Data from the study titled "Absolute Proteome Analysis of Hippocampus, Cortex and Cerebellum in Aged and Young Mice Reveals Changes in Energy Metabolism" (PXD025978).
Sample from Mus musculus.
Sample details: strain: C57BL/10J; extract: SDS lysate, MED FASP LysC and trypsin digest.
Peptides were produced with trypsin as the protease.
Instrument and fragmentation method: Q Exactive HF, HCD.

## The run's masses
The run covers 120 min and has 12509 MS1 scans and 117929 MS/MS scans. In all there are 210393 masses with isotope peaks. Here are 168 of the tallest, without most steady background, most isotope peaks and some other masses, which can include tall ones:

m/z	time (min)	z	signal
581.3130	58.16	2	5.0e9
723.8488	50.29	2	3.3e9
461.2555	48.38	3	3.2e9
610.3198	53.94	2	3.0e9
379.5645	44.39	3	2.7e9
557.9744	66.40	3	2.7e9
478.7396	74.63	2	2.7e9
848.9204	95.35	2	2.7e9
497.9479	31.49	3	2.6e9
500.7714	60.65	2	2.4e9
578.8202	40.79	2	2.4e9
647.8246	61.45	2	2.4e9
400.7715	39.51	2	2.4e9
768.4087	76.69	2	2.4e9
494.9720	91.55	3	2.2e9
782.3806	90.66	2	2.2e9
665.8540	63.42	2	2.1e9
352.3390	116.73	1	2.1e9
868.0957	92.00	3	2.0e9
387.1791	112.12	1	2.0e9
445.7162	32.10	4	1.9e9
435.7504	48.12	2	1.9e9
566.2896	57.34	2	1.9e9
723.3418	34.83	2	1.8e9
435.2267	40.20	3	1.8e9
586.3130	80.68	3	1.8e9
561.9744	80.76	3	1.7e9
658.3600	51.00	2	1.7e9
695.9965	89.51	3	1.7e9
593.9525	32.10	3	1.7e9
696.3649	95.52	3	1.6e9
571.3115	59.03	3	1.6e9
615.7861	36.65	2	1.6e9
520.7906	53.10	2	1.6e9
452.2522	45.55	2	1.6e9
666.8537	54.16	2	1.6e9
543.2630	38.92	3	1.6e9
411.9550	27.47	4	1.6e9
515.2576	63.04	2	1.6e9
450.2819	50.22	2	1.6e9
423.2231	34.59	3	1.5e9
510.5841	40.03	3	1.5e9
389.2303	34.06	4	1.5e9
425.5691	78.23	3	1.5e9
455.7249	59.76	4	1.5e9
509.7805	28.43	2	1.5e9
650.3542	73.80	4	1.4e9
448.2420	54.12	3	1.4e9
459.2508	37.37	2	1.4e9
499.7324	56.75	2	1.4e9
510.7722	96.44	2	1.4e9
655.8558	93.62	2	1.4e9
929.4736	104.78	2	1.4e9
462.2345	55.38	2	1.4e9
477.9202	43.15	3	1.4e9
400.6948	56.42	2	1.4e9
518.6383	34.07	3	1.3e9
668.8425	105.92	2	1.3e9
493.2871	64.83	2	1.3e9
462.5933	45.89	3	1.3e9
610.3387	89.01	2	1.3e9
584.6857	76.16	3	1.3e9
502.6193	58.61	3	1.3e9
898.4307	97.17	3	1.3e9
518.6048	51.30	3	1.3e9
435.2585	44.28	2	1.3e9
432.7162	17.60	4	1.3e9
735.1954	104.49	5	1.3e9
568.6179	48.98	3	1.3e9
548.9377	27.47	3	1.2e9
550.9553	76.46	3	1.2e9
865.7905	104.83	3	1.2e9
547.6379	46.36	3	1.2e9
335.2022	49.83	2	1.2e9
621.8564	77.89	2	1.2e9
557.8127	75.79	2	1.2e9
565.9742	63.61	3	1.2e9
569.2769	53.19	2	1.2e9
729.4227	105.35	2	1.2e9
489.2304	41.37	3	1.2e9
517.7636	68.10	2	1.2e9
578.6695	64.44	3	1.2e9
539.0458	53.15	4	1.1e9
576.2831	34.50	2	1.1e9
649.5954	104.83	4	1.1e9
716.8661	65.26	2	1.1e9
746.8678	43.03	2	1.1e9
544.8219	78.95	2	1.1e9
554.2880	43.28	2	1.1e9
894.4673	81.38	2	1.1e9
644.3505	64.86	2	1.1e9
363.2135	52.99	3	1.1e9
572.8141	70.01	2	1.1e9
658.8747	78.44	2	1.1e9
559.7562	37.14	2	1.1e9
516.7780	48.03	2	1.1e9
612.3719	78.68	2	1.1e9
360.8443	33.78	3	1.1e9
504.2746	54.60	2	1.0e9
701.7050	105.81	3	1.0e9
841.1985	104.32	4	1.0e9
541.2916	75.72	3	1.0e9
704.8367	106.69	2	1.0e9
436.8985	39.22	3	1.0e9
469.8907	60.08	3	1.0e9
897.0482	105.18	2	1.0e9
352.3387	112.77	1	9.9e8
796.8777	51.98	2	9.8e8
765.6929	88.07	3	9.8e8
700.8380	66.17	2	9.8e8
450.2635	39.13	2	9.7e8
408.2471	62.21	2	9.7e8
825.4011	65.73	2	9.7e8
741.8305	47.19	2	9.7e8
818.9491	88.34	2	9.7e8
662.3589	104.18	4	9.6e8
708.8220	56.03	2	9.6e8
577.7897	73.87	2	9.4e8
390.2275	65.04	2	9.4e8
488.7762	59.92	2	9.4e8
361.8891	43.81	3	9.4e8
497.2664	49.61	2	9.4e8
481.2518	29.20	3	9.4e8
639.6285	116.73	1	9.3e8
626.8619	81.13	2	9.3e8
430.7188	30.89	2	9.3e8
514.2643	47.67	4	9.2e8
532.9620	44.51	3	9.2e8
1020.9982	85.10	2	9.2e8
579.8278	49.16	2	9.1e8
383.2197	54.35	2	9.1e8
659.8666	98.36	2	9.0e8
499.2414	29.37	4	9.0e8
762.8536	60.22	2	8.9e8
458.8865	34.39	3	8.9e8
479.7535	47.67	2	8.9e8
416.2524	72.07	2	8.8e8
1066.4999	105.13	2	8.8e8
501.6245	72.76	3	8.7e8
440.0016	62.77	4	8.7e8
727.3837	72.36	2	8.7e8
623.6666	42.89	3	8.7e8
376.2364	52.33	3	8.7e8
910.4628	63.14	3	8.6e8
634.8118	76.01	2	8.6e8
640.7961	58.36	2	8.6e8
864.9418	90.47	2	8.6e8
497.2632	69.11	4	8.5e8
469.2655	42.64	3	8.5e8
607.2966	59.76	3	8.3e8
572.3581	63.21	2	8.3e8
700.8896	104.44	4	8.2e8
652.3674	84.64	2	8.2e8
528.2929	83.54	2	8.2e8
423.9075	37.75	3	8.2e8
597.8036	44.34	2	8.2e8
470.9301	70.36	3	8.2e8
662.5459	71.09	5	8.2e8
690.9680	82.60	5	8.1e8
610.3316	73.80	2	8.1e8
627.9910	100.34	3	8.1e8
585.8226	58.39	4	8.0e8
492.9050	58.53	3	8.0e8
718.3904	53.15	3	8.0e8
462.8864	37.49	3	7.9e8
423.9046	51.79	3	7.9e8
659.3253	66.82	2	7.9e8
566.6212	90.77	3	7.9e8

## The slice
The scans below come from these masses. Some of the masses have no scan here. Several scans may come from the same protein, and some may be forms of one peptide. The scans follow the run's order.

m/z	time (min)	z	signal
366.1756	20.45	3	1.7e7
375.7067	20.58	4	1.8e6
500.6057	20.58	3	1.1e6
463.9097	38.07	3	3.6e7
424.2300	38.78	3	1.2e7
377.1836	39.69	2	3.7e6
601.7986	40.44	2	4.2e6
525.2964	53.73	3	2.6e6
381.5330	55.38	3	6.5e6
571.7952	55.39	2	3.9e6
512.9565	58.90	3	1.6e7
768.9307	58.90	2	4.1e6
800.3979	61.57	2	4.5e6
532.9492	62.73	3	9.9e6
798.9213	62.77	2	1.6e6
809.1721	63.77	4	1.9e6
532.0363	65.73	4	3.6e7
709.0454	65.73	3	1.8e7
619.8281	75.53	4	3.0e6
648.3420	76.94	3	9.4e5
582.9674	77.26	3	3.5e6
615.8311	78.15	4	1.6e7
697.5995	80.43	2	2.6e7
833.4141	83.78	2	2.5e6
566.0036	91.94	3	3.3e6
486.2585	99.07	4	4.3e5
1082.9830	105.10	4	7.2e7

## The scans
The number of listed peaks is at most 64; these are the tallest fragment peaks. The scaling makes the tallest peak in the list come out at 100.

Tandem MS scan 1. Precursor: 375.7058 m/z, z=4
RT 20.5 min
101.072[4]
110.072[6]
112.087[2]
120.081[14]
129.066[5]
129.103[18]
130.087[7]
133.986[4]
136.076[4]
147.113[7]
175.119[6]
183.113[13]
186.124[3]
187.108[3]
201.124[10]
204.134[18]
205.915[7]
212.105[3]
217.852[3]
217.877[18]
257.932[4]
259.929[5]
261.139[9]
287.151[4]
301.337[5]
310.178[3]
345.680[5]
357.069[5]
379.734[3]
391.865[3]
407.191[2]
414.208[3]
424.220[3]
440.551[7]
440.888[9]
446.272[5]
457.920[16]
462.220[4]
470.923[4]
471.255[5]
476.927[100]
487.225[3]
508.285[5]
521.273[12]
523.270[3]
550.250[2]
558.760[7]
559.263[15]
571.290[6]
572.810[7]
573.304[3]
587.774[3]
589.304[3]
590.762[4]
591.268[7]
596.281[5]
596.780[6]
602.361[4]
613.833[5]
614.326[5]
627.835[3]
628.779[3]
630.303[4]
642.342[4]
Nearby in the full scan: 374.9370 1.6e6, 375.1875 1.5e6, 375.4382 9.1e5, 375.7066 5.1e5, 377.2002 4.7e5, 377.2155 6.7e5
Annotation: 175.119: y1+ +R, 446.272: y4+ +SAI, 602.361: y6+ +GV, 379.734: y7++ +R, 508.285: y10++ +GAE, 572.810: y11++ +E, 457.920: y13+++ +AR, 476.927: y14+++ +G, 129.066: b2+ +AG, 571.290: b12++, 642.342: y12-NH3++, 596.281: b7-NH3+, 101.072: a2+, 414.208: internal GARE, 112.087: immonium R-NH3
Best candidate: AGAREGAERGVSAIR
Confidence in the match: secure, 99%
Competing matches: -
Source protein: Apolipoprotein E (Apoe, P08226)

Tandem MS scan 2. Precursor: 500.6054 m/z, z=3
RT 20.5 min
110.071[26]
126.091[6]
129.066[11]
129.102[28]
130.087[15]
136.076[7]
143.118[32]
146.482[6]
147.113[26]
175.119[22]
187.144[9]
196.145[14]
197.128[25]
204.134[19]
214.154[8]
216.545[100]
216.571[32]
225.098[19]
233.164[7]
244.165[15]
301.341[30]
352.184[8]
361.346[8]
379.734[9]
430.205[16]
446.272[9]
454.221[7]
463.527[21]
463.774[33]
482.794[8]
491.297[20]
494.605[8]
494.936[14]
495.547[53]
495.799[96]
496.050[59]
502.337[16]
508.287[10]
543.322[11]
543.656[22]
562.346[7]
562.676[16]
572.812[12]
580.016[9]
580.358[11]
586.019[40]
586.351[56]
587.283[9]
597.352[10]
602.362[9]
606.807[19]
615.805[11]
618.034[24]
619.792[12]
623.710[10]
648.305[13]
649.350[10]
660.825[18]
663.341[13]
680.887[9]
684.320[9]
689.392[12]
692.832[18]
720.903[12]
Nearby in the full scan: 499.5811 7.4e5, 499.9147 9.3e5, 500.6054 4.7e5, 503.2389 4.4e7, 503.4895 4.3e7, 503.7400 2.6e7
Same neutral mass as scan 1, in a different charge state and at about the same time. Recurring here: scan 1's b2+, y1+, y4+, y6+, y7++, y10++ and y11++.
Annotation: 175.119: y1+ +R, 446.272: y4+ +SAI, 602.362: y6+ +GV, 379.734: y7++ +R, 508.287: y10++ +GAE, 572.812: y11++ +E, 129.066: b2+ +AG, 606.807: b13++, 494.605: precursor-H2O+++, 494.936: precursor-NH3+++
Best candidate: AGAREGAERGVSAIR
Confidence in the match: probable, 90%
Competing matches: -
Source protein: Apolipoprotein E (Apoe, P08226)

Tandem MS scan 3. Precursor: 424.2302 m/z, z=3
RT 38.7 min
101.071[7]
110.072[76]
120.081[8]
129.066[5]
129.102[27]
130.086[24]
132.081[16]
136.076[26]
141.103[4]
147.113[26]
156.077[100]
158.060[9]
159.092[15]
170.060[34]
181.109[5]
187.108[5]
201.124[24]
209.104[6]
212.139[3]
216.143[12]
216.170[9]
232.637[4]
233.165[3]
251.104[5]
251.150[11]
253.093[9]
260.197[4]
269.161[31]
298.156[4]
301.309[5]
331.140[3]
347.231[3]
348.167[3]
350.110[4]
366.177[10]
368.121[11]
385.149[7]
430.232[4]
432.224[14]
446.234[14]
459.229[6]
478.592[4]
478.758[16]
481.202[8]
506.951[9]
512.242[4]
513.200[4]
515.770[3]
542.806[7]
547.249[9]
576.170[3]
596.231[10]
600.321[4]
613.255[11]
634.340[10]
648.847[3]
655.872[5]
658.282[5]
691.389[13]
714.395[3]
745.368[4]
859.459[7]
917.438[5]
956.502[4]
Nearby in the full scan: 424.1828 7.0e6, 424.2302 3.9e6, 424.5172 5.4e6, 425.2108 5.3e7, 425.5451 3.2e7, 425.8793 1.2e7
Annotation: 147.113: y1+ +K, 260.197: y2+ +I, 347.231: y3+ +S, 634.340: y6+ +GTE, 859.459: y8+ +PQ, 430.232: y8++, 956.502: y9+ +P, 478.758: y9++, 542.806: y10++ +K, 129.102: y1-H2O+, 130.086: y1-NH3+, 745.368: y7-NH3+, 298.156: b2-NH3+, 101.071: immonium Q, 159.092: immonium W
Best candidate: WKPPQGTESIK
Confidence in the match: secure, 99%
Competing matches: -
Source protein: Poly(U)-binding-splicing factor PUF60 (Puf60, Q3UEB3)

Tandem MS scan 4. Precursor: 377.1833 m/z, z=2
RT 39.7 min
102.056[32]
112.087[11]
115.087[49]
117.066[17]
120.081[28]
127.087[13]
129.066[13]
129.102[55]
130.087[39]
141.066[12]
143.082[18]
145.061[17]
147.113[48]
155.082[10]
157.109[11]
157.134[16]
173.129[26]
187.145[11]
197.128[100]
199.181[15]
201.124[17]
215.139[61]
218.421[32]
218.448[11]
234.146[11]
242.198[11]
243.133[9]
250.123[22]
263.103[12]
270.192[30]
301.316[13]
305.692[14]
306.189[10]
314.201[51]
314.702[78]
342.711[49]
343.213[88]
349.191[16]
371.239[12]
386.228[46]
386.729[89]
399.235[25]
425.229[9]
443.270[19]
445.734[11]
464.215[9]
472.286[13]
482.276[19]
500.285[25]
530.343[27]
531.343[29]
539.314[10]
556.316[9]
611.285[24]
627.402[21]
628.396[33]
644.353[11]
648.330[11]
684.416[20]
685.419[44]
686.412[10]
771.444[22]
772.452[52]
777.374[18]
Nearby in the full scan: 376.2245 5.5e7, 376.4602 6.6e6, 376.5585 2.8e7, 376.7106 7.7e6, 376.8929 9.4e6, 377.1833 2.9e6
Annotation: 147.113: y1+ +K, 250.123: y2+ +C, 349.191: y3+ +V, 464.215: y4+ +D, 611.285: y5+ +F, 143.082: b2+ +AA, 129.102: y1-H2O+, 130.087: y1-NH3+, 115.087: a2+, 120.081: immonium F
Best candidate: AAFDVCK
Confidence in the match: secure, 99%
Competing matches: -
Source protein: Neuronal pentraxin receptor (Nptxr, Q99J85)

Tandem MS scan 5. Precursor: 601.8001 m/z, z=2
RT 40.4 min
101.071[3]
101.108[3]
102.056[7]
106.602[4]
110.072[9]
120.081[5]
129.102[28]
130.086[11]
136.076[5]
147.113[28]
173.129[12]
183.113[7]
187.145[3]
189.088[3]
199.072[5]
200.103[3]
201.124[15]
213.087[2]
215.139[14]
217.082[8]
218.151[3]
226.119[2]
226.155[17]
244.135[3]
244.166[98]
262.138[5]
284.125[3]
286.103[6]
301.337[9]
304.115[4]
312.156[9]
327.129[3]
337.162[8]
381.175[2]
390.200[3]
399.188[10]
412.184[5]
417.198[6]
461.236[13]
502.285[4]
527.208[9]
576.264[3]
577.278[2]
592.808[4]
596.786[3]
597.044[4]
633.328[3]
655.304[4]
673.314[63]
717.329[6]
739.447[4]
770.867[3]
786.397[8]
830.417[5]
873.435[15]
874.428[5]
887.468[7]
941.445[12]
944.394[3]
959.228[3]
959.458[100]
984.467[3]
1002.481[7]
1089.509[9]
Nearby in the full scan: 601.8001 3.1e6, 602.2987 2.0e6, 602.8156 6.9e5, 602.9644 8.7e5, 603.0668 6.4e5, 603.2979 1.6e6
Annotation: 147.113: y1+ +K, 262.138: y2+ +D, 390.200: y3+ +Q, 461.236: y4+ +A, 576.264: y5+ +D, 673.314: y6+ +P, 337.162: y6++, 786.397: y7+ +L, 873.435: y8+ +S, 1002.481: y9+ +E, 1089.509: y10+ +S, 201.124: b2+ +LS, 417.198: b4+ +ES, 129.102: y1-H2O+, 130.086: y1-NH3+, 655.304: y6-H2O+, 984.467: y9-H2O+, 183.113: b2-H2O+, 312.156: b3-H2O+, 399.188: b4-H2O+, 173.129: a2+, 284.125: internal PDA, 286.103: internal SES-H2O, 304.115: internal SES, 412.184: internal PDAQ, 527.208: internal PDAQD, 101.071: immonium Q, 101.108: immonium K, 102.056: immonium E
Best candidate: LSESLPDAQDK
Confidence in the match: secure, 99%
Competing matches: -
Source protein: Tyrosine-protein kinase Mer (Mertk, Q60805)

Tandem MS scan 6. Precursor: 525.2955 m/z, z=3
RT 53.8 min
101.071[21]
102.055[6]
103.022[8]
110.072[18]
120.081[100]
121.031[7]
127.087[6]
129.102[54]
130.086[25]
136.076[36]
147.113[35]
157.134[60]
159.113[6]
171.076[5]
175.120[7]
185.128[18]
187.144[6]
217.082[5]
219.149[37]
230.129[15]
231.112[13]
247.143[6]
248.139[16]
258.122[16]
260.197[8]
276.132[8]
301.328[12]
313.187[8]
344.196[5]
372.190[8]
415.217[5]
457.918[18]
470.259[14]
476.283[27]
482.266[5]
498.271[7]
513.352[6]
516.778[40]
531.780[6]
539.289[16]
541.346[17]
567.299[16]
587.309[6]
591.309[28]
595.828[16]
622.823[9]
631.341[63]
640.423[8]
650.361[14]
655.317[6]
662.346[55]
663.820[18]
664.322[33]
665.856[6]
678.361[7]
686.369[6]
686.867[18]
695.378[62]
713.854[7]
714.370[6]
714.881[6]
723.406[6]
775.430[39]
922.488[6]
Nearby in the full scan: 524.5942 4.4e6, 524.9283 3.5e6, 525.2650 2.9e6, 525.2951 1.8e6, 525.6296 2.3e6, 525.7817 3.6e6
Annotation: 147.113: y1+ +K, 482.266: y8++, 539.289: y9++ +N, 595.828: y10++ +L, 695.378: y12++ +QA, 185.128: b2+ +AI, 313.187: b3+ +Q, 129.102: y1-H2O+, 130.086: y1-NH3+, 686.867: y12-NH3++, 650.361: b7-H2O+, 157.134: a2+, 101.071: immonium Q, 120.081: immonium F
Best candidate: AIQALNGRWFGGRK
Confidence in the match: probable, 90%
Competing matches: -
Source protein: Poly(U)-binding-splicing factor PUF60 (Puf60, Q3UEB3)

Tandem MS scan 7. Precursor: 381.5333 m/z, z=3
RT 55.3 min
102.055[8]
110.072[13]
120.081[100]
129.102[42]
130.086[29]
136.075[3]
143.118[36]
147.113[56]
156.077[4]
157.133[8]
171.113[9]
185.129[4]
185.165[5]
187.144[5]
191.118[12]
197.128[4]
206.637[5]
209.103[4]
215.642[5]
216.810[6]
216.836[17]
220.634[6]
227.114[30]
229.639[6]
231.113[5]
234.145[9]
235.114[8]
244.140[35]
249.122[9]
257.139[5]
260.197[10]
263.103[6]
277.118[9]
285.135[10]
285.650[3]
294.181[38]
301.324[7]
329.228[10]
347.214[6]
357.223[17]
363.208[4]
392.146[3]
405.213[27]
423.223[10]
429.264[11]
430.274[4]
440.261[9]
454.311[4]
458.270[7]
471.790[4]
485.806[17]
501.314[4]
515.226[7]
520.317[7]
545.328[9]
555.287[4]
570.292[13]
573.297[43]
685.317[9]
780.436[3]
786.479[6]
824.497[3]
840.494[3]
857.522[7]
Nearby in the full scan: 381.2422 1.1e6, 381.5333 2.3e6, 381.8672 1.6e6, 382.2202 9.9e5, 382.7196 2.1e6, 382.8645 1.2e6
Annotation: 147.113: y1+ +K, 294.181: y2+ +F, 423.223: y3+ +E, 570.292: y4+ +F, 285.650: y4++, 685.317: y5+ +D, 244.140: b2+ +SR, 357.223: b3+ +I, 458.270: b4+ +T, 229.639: b4++, 573.297: b5+ +D, 129.102: y1-H2O+, 130.086: y1-NH3+, 405.213: y3-H2O+, 227.114: b2-NH3+, 440.261: b4-H2O+, 220.634: b4-H2O++, 555.287: b5-H2O+, 329.228: a3+, 430.274: a4+, 249.122: internal FE-CO, 263.103: internal DF, 277.118: internal FE, 392.146: internal DFE, 102.055: immonium E, 120.081: immonium F
Best candidate: SRITDFEFK
Confidence in the match: secure, 99%
Competing matches: -
Source protein: MOB kinase activator 2 (Mob2, Q8VI63)

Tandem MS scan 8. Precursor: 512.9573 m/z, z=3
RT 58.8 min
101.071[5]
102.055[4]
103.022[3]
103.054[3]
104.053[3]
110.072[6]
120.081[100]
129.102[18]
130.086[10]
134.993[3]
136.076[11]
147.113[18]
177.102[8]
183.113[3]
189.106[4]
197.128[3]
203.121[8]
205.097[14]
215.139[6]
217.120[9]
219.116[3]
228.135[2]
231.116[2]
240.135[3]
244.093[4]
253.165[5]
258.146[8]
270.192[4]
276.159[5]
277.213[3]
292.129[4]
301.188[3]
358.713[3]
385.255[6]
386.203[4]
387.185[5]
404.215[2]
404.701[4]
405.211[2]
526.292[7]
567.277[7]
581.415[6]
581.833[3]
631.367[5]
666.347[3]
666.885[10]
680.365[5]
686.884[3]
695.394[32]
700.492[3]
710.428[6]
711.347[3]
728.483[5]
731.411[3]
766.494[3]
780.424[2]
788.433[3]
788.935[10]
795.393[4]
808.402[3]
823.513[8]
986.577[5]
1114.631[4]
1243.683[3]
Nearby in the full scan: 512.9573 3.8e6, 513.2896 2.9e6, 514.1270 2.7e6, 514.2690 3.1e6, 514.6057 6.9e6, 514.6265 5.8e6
Annotation: 147.113: y1+ +K, 276.159: y2+ +E, 404.215: y3+ +Q, 567.277: y4+ +Y, 680.365: y5+ +I, 581.833: y9++, 666.885: y11++ +AV, 695.394: y12++ +G, 205.097: b2+ +FG, 129.102: y1-H2O+, 130.086: y1-NH3+, 258.146: y2-H2O+, 386.203: y3-H2O+, 387.185: y3-NH3+, 1243.683: b11-H2O+, 177.102: a2+, 228.135: internal GAV, 292.129: internal YQ, 405.211: internal IYQ, 101.071: immonium Q, 102.055: immonium E, 120.081: immonium F, 136.076: immonium Y
Best candidate: FGAVNRVIIYQEK
Confidence in the match: secure, 99%
Competing matches: -
Source protein: Poly(U)-binding-splicing factor PUF60 (Puf60, Q3UEB3)

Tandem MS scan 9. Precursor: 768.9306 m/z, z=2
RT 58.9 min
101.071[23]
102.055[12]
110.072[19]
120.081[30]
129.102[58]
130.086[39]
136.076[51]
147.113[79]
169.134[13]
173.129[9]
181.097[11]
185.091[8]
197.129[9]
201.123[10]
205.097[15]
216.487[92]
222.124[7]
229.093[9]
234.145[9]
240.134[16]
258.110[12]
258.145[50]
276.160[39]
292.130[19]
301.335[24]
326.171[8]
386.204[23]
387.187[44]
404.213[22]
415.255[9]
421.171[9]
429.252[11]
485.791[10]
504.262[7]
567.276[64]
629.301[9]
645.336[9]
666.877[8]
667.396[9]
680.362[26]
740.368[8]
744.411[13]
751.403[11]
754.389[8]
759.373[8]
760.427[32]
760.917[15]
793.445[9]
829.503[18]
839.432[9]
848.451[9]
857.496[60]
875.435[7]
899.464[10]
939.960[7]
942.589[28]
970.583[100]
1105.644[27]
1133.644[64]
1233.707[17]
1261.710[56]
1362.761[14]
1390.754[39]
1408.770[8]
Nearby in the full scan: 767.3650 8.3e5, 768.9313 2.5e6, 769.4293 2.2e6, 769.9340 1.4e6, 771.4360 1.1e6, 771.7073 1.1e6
Same neutral mass as scan 8, in a different charge state and at about the same time. Shared peaks include scan 8's b2+, y1+, y2+, y3+, y4+, y5+ and y11++.
Annotation: 147.113: y1+ +K, 276.160: y2+ +E, 404.213: y3+ +Q, 567.276: y4+ +Y, 680.362: y5+ +I, 793.445: y6+ +I, 666.877: y11++, 205.097: b2+ +FG, 645.336: b6+, 744.411: b7+ +V, 857.496: b8+ +I, 429.252: b8++, 970.583: b9+ +I, 485.791: b9++, 1133.644: b10+ +Y, 1261.710: b11+ +Q, 1390.754: b12+ +E, 129.102: y1-H2O+, 130.086: y1-NH3+, 258.145: y2-H2O+, 386.204: y3-H2O+, 387.187: y3-NH3+, 829.503: a8+, 942.589: a9+, 1105.644: a10+, 1233.707: a11+, 760.427: precursor-NH3++, 258.110: internal QE, 292.130: internal YQ, 421.171: internal YQE, 101.071: immonium Q, 102.055: immonium E, 120.081: immonium F, 136.076: immonium Y
Best candidate: FGAVNRVIIYQEK
Confidence in the match: secure, 98%
Competing matches: -
Source protein: Poly(U)-binding-splicing factor PUF60 (Puf60, Q3UEB3)

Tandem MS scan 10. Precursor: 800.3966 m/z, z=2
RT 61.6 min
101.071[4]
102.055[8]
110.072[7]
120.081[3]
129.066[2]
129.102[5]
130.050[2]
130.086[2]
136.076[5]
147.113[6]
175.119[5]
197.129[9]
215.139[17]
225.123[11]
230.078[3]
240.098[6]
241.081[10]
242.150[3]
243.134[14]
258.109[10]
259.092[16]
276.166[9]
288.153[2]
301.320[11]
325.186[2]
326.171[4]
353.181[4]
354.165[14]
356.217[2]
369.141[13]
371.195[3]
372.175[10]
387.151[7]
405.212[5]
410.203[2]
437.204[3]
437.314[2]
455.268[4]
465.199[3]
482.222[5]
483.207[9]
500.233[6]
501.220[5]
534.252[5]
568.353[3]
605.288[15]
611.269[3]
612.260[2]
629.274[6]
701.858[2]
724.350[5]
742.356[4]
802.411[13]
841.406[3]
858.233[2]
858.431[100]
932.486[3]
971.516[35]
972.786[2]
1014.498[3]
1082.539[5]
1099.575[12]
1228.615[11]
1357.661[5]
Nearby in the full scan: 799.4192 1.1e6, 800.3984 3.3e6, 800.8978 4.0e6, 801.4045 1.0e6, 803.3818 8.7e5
Annotation: 175.119: y1+ +R, 276.166: y2+ +T, 405.212: y3+ +E, 534.252: y4+ +E, 605.288: y5+ +A, 858.431: y8+ +GPV, 971.516: y9+ +L, 1099.575: y10+ +Q, 1228.615: y11+ +E, 1357.661: y12+ +E, 243.134: b2+ +EL, 372.175: b3+ +E, 501.220: b4+ +E, 629.274: b5+ +Q, 742.356: b6+ +L, 841.406: y8-NH3+, 1082.539: y10-NH3+, 225.123: b2-H2O+, 354.165: b3-H2O+, 483.207: b4-H2O+, 611.269: b5-H2O+, 724.350: b6-H2O+, 102.055: a1+, 215.139: a2+, 197.129: internal PV, 240.098: internal EQ-H2O, 241.081: internal EE-H2O, 242.150: internal QL, 258.109: internal EQ, 259.092: internal EE, 325.186: internal GPVA, 353.181: internal EQL-H2O, 369.141: internal EEQ-H2O, 371.195: internal EQL, 387.151: internal EEQ, 500.233: internal LEEQ, 101.071: immonium Q
Best candidate: ELEEQLGPVAEETR
Confidence in the match: secure, 99%
Competing matches: -
Source protein: Apolipoprotein E (Apoe, P08226)

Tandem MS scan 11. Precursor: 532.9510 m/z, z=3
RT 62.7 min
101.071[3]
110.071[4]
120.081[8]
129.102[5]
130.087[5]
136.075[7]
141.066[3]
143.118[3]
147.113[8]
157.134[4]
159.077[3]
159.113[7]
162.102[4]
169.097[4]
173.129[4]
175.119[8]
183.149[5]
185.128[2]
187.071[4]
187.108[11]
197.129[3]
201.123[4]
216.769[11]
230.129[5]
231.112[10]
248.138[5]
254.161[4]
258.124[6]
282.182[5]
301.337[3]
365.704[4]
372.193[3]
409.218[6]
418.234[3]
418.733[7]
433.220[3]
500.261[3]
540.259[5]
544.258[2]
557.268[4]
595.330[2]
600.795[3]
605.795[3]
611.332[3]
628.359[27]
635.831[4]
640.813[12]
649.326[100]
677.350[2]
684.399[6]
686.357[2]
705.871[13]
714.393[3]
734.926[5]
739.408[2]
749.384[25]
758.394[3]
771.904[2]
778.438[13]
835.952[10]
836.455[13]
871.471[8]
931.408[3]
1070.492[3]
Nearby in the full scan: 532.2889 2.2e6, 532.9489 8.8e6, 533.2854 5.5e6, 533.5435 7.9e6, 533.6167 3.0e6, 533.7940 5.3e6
Annotation: 175.119: y1+ +R, 409.218: y3+ +YA, 540.259: y4+ +M, 931.408: y7+ +NNY, 544.258: y8++ +R, 600.795: y9++ +I, 649.326: y10++ +P, 433.220: y10+++, 705.871: y11++ +I, 749.384: y12++ +S, 187.108: b2+ +VS, 1070.492: y8-NH3+, 640.813: y10-NH3++, 169.097: b2-H2O+, 282.182: b3-H2O+, 159.113: a2+, 173.129: internal SI-CO, 201.123: internal SI, 595.330: internal PIRNN, 758.394: internal PIRNNY, 136.075: immonium Y
Best candidate: VSIPIRNNYMYAR
Confidence in the match: secure, 99%
Competing matches: -
Source protein: Neuronal pentraxin receptor (Nptxr, Q99J85)

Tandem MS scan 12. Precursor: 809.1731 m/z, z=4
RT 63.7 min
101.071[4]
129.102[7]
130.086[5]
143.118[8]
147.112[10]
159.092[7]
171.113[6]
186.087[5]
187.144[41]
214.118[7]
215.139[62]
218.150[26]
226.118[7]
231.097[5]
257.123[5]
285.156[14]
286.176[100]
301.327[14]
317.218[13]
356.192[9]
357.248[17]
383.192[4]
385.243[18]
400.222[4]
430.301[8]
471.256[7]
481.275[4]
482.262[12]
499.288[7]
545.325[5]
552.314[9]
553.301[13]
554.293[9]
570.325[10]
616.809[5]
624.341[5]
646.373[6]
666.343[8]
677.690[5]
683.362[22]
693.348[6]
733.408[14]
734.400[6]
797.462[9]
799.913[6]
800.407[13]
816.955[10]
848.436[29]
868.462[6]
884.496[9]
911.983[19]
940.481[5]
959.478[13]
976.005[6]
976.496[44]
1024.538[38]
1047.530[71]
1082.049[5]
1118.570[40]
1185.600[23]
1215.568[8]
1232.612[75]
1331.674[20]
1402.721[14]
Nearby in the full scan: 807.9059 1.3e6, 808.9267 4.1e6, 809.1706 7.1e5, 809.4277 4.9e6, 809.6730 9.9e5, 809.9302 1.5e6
Annotation: 147.112: y1+ +K, 357.248: y3+ +PL, 816.955: y15++, 868.462: y16++ +C, 911.983: y17++ +S, 976.005: y18++ +Q, 1024.538: y19++ +P, 683.362: y19+++, 1082.049: y20++ +D, 797.462: b8+, 884.496: b9+ +S, 1185.600: b11+ +WD, 940.481: b26+++, 959.478: b27+++ +G, 129.102: y1-H2O+, 130.086: y1-NH3+, 101.071: immonium Q, 159.092: immonium W
Best candidate: VSARLQAASWDPQSCPQERPAGEVVRGPLK via the M+1 peak
Confidence in the match: probable, 90%
Competing matches: -
Source protein: Membrane protein MLC1 (Mlc1, Q8VHK5)

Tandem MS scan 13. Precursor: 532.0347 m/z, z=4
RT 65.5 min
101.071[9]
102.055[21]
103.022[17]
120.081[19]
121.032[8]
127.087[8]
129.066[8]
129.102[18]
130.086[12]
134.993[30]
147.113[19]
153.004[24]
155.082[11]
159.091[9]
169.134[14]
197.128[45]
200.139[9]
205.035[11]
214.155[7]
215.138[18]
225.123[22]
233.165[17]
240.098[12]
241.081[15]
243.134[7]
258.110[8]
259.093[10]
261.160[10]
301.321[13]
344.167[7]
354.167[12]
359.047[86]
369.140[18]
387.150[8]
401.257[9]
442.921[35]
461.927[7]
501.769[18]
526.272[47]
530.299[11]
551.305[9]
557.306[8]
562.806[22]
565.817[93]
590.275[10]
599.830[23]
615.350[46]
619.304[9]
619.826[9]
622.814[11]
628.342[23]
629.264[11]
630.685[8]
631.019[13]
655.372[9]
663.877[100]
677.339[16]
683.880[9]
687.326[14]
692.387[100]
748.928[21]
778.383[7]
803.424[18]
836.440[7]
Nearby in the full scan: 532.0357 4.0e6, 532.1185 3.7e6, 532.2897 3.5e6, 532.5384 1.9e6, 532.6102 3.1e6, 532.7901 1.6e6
Annotation: 147.113: y1+ +K, 401.257: y7++, 530.299: y9++ +EE, 565.817: y10++ +A, 615.350: y11++ +V, 663.877: y12++ +P, 442.921: y12+++, 692.387: y13++ +G, 461.927: y13+++, 748.928: y14++ +L, 628.342: y17+++ +EEQ, 243.134: b2+ +EL, 129.102: y1-H2O+, 130.086: y1-NH3+, 557.306: y10-NH3++, 683.880: y13-NH3++, 225.123: b2-H2O+, 354.167: b3-H2O+, 102.055: a1+, 215.138: a2+, 127.087: internal GP-CO, 155.082: internal GP, 169.134: internal PV-CO, 197.128: internal PV, 240.098: internal EQ-H2O, 241.081: internal EE-H2O, 258.110: internal EQ, 259.093: internal EE, 369.140: internal EEQ-H2O, 387.150: internal EEQ, 101.071: immonium Q
Best candidate: ELEEQLGPVAEETRARLGK
Confidence in the match: secure, 99%
Competing matches: -
Source protein: Apolipoprotein E (Apoe, P08226)

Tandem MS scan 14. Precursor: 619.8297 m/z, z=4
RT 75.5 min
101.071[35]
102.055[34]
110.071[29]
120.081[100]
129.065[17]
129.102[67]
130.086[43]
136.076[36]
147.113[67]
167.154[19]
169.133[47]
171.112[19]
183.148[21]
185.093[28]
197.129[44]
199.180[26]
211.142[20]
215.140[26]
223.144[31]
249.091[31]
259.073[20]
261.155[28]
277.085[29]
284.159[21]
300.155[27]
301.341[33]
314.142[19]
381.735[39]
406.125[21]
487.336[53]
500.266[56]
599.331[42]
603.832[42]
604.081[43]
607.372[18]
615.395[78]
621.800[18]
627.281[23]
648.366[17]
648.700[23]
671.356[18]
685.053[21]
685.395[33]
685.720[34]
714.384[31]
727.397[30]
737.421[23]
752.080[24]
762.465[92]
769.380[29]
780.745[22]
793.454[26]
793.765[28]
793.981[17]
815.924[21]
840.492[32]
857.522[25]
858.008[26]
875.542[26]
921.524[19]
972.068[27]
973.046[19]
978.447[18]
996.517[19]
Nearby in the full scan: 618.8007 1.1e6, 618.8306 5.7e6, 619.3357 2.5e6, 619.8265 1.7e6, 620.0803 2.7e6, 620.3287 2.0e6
Annotation: 147.113: y1+ +K, 487.336: y4+ +ARL, 615.395: y5+ +Q, 762.465: y6+ +F, 381.735: y6++, 875.542: y7+ +I, 857.522: y14++, 921.524: y15++ +Q, 972.068: y16++ +T, 648.366: y16+++, 277.085: b2+ +M[+15.9949]E, 406.125: b3+ +E, 129.102: y1-H2O+, 130.086: y1-NH3+, 259.073: b2-H2O+, 249.091: a2+, 603.832: precursor-CH4SO++++, 101.071: immonium Q, 102.055: immonium E, 120.081: immonium F, 604.081: precursor-CH4SO++++ M+1, 648.700: y16+++ M+1
Best candidate: M[+15.9949]EEQTQQIRLQAEIFQARLK
Confidence in the match: secure, 99%
Competing matches: -
Source protein: Apolipoprotein E (Apoe, P08226)
Looks chimeric with: VAEVLQVPPMR [z=2] - 171.112: b2+, 300.155: b3+, 500.266: y4+, 599.331: y5+, 727.397: y6+

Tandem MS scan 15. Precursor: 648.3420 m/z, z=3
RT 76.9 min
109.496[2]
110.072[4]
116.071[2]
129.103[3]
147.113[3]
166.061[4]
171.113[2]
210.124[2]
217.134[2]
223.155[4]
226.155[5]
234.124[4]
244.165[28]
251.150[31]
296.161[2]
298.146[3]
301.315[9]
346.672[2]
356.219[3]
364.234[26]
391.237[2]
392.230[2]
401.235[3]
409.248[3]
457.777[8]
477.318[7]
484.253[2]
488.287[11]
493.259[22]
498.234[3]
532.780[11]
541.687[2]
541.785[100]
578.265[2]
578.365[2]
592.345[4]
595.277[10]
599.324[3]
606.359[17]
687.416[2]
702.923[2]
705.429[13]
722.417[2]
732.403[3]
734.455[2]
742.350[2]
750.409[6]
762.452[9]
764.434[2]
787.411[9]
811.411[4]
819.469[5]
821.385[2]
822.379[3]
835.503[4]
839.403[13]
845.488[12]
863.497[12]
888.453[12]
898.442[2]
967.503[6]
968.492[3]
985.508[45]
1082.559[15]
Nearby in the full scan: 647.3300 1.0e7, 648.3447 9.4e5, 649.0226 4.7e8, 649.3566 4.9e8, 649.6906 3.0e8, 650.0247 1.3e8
Annotation: 147.113: y1+ +K, 244.165: y2+ +P, 811.411: y16++, 251.150: b2+ +HL, 967.503: b9+, 484.253: b9++, 532.780: b10++ +P, 129.103: y1-H2O+, 226.155: y2-H2O+, 223.155: a2+, 110.072: immonium H
Best candidate: HLADGRGFLPGAACHPVPK
Confidence in the match: uncertain, 55%
Competing matches: -
Source protein: Protein BTG4 (Btg4, O70552), if the peptide is right
Looks chimeric with: LHIIEVGTPPTGNQPFPK [z=3] - 364.234: b3+, 477.318: b4+, 488.287: y4+, 606.359: b5+, 863.497: b8+, 888.453: y8+, 985.508: y9+, 1082.559: y10+

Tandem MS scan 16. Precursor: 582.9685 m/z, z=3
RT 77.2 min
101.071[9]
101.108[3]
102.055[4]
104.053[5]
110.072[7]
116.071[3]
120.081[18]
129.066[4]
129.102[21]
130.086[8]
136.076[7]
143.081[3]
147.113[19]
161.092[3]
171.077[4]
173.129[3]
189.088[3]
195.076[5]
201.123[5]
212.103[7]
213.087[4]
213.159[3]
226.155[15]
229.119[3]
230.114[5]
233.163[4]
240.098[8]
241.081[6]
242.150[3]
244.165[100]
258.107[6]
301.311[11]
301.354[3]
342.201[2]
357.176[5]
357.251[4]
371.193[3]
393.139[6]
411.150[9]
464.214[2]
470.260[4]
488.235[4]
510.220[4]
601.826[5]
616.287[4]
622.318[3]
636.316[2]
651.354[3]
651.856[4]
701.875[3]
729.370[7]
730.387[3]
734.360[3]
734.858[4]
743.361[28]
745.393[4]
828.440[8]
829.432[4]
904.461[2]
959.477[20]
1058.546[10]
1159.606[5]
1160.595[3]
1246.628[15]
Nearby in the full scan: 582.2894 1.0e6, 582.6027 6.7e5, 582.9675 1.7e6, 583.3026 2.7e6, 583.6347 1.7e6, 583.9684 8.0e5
Annotation: 147.113: y1+ +K, 244.165: y2+ +P, 601.826: y10++, 651.354: y11++ +V, 701.875: y12++ +T, 745.393: y13++ +S, 258.107: b2+ +QE, 129.102: y1-H2O+, 130.086: y1-NH3+, 226.155: y2-H2O+, 240.098: b2-H2O+, 241.081: b2-NH3+, 636.316: b11-H2O++, 743.361: b13-H2O++, 101.071: a1+, 230.114: a2+, 161.092: internal ST-CO, 171.077: internal ST-H2O, 173.129: internal TV-CO, 189.088: internal ST, 201.123: internal TV, 213.087: internal DP, 213.159: internal VL, 101.108: immonium K, 102.055: immonium E, 104.053: immonium M, 651.856: y11++ M+1
Best candidate: QESTVMVLRNMVDPK
Confidence in the match: probable, 90%
Competing matches: -
Source protein: Poly(U)-binding-splicing factor PUF60 (Puf60, Q3UEB3)

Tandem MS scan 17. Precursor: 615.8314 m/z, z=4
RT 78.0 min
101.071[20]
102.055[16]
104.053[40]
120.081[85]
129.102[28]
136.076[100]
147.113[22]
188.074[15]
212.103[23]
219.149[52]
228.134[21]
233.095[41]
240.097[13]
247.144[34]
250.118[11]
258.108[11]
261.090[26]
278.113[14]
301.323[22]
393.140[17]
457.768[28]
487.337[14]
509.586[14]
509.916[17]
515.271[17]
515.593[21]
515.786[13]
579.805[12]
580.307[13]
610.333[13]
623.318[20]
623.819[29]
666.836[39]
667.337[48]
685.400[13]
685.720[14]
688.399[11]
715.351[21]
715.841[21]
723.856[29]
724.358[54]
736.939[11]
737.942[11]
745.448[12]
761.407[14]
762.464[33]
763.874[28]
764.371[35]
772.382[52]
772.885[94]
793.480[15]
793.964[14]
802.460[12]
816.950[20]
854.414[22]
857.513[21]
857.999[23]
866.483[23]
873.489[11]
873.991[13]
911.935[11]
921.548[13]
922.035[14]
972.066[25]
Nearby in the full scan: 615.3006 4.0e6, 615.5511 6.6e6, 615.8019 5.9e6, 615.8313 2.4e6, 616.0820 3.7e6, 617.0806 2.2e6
Relative to scan 14, this peptide measures about 15.99 Da lighter. Shared peaks include that scan's y1+, y4+, y6+, y14++ and y16++. Shifted by that mass: scan 14's b2+ to 261.090.
Annotation: 147.113: y1+ +K, 487.337: y4+ +ARL, 762.464: y6+ +FQ, 736.939: y12++, 793.480: y13++ +I, 857.513: y14++ +Q, 921.548: y15++ +Q, 972.066: y16++ +T, 261.090: b2+ +ME, 129.102: y1-H2O+, 233.095: a2+, 101.071: immonium Q, 102.055: immonium E, 104.053: immonium M, 120.081: immonium F
Best candidate: MEEQTQQIRLQAEIFQARLK
Confidence in the match: probable, 90%
Competing matches: -
Source protein: Apolipoprotein E (Apoe, P08226)

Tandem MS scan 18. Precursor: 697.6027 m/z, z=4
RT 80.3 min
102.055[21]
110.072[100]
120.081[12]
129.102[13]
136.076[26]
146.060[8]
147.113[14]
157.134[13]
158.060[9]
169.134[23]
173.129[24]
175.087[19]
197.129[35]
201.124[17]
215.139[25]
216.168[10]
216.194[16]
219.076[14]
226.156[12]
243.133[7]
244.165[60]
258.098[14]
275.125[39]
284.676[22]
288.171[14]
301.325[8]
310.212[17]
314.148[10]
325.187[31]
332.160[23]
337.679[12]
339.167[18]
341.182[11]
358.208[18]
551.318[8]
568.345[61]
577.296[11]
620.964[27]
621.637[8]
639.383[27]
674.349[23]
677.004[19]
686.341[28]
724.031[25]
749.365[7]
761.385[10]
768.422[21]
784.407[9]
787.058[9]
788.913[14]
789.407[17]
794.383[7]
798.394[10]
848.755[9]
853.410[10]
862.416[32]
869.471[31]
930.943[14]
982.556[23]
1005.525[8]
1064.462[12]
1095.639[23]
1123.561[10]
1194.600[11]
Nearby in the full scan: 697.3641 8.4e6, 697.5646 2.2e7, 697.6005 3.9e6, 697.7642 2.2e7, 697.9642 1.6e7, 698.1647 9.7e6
Annotation: 147.113: y1+ +K, 577.296: y5+, 674.349: y6+ +P, 337.679: y6++, 761.385: y7+ +S, 749.365: y21+++, 787.058: y22+++ +L, 848.755: y24+++ +NA, 243.133: b2+ +EL, 129.102: y1-H2O+, 794.383: y15-H2O++, 339.167: b3-H2O+, 102.055: a1+, 215.139: a2+, 110.072: immonium H, 120.081: immonium F, 136.076: immonium Y
Best candidate: ELNALQGRVAELEHGSSAYSPPDAFK via the M+1 peak
Confidence in the match: probable, 90%
Competing matches: -
Source protein: Neuronal pentraxin receptor (Nptxr, Q99J85)

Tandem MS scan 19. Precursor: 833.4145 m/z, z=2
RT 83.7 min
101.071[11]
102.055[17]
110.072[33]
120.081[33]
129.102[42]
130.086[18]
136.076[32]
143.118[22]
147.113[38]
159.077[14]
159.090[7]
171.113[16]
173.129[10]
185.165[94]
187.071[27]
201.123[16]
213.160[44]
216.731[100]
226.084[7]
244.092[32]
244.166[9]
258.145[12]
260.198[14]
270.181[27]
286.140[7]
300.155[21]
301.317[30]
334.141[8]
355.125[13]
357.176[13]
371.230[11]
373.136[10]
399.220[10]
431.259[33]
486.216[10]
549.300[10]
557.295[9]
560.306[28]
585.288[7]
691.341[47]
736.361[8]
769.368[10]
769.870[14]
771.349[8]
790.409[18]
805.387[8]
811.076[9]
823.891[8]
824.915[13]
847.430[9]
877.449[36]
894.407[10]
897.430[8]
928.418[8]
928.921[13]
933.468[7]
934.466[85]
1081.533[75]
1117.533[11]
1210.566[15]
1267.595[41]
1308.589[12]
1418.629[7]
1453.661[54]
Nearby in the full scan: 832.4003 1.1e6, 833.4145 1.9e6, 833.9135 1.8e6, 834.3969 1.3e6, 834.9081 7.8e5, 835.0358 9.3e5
Annotation: 147.113: y1+ +K, 260.198: y2+ +L, 431.259: y4+ +GN, 560.306: y5+ +E, 691.341: y6+ +M, 790.409: y7+ +V, 877.449: y8+ +S, 934.466: y9+ +G, 1081.533: y10+ +F, 1210.566: y11+ +E, 1267.595: y12+ +G, 1453.661: y14+ +GE, 213.160: b2+ +VL, 270.181: b3+ +G, 399.220: b4+ +E, 585.288: b6+ +GE, 129.102: y1-H2O+, 130.086: y1-NH3+, 185.165: a2+, 371.230: a4+, 557.295: a6+, 143.118: internal LG-CO, 159.077: internal GE-CO, 171.113: internal LG, 187.071: internal GE, 226.084: internal GEG-H2O, 244.092: internal GEG, 300.155: internal LGE, 334.141: internal GEF, 357.176: internal LGEG, 373.136: internal GEGE, 102.055: immonium E, 120.081: immonium F
Best candidate: VLGEGEFGSVMEGNLK
Confidence in the match: secure, 99%
Competing matches: -
Source protein: Tyrosine-protein kinase Mer (Mertk, Q60805)

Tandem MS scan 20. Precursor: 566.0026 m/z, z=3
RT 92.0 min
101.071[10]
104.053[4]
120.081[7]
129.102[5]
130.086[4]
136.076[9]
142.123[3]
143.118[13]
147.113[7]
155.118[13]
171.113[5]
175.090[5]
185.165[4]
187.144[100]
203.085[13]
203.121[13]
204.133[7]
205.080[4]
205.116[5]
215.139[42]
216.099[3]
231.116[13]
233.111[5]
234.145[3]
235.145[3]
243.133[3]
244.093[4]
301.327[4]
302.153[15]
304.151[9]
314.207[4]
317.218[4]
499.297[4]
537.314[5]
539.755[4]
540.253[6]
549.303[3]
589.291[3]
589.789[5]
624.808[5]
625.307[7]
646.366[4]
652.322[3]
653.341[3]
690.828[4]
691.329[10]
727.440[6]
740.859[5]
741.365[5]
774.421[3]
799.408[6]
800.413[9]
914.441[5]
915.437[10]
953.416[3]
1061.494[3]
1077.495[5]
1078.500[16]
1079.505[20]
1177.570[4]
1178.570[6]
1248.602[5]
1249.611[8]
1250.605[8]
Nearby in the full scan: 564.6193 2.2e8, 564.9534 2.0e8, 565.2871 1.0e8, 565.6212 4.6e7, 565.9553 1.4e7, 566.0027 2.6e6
Annotation: 147.113: y1+ +K, 204.133: y2+ +G, 317.218: y3+ +L, 727.440: y13++, 243.133: b2+ +LE, 129.102: y1-H2O+, 130.086: y1-NH3+, 215.139: a2+
Best candidate: LEDVVIDRNLLVLGK
Confidence in the match: probable, 90%
Competing matches: -
Source protein: Tyrosine-protein kinase Mer (Mertk, Q60805)
Looks chimeric with: TLVMAVYDFDRFSK [z=3] - 234.145: y2+, 314.207: b3+, 537.314: y4+, 799.408: y6+, 914.441: y7+, 1077.495: y8+

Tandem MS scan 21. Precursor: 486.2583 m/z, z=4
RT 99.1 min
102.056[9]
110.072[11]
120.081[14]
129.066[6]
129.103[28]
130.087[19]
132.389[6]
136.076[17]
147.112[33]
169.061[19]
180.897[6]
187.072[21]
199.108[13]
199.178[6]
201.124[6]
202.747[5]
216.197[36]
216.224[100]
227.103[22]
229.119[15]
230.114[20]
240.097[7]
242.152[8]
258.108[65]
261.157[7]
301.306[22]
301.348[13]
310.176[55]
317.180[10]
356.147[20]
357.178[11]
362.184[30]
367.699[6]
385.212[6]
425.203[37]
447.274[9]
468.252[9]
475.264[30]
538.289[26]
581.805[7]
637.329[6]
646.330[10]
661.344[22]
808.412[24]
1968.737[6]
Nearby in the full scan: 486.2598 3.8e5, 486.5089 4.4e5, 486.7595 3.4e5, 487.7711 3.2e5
Annotation: nothing assigned
Best candidate: unidentified

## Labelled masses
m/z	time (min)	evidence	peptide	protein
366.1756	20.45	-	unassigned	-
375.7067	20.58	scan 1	AGAREGAERGVSAIR	Apoe
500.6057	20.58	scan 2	AGAREGAERGVSAIR	Apoe
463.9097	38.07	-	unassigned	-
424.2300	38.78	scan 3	WKPPQGTESIK	Puf60
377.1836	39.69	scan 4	AAFDVCK	Nptxr
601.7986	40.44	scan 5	LSESLPDAQDK	Mertk
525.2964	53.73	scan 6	AIQALNGRWFGGRK	Puf60
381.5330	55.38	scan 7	SRITDFEFK	Mob2
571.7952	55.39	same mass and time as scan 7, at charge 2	SRITDFEFK	Mob2
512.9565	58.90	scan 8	FGAVNRVIIYQEK	Puf60
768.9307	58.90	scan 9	FGAVNRVIIYQEK	Puf60
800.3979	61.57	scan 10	ELEEQLGPVAEETR	Apoe
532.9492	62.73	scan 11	VSIPIRNNYMYAR	Nptxr
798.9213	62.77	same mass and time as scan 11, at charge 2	VSIPIRNNYMYAR	Nptxr
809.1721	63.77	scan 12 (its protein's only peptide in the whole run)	VSARLQAASWDPQSCPQERPAGEVVRGPLK via the M+1 peak	Mlc1 (rests on one peptide)
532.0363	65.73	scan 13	ELEEQLGPVAEETRARLGK	Apoe
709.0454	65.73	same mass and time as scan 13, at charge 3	ELEEQLGPVAEETRARLGK	Apoe
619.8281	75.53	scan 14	M[+15.9949]EEQTQQIRLQAEIFQARLK	Apoe
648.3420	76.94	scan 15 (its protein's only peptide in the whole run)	HLADGRGFLPGAACHPVPK (uncertain)	Btg4, if the peptide is right (rests on one peptide)
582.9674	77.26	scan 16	QESTVMVLRNMVDPK	Puf60
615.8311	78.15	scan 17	MEEQTQQIRLQAEIFQARLK	Apoe
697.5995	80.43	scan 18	ELNALQGRVAELEHGSSAYSPPDAFK via the M+1 peak	Nptxr
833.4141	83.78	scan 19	VLGEGEFGSVMEGNLK	Mertk
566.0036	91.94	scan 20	LEDVVIDRNLLVLGK	Mertk
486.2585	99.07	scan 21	unassigned	-
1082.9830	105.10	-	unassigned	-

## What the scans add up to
- Scans 1, 2, 10, 13, 14 and 17: 4 peptides of Apolipoprotein E (Apoe, P08226). These scans cover residues 87-105, 174-188 and 253-272 of its 311 residues.
- Scans 3, 6, 8, 9 and 16: 4 peptides of Poly(U)-binding-splicing factor PUF60 (Puf60, Q3UEB3). These scans cover residues 38-48, 464-478, 495-507 and 533-546 of its 564 residues.
- Scans 4, 11 and 18: 3 peptides of Neuronal pentraxin receptor (Nptxr, Q99J85). These scans cover residues 263-301 and 482-488 of its 493 residues.
- Scans 5, 19 and 20: 3 peptides of Tyrosine-protein kinase Mer (Mertk, Q60805). These scans cover residues 572-602 and 852-862 of its 994 residues.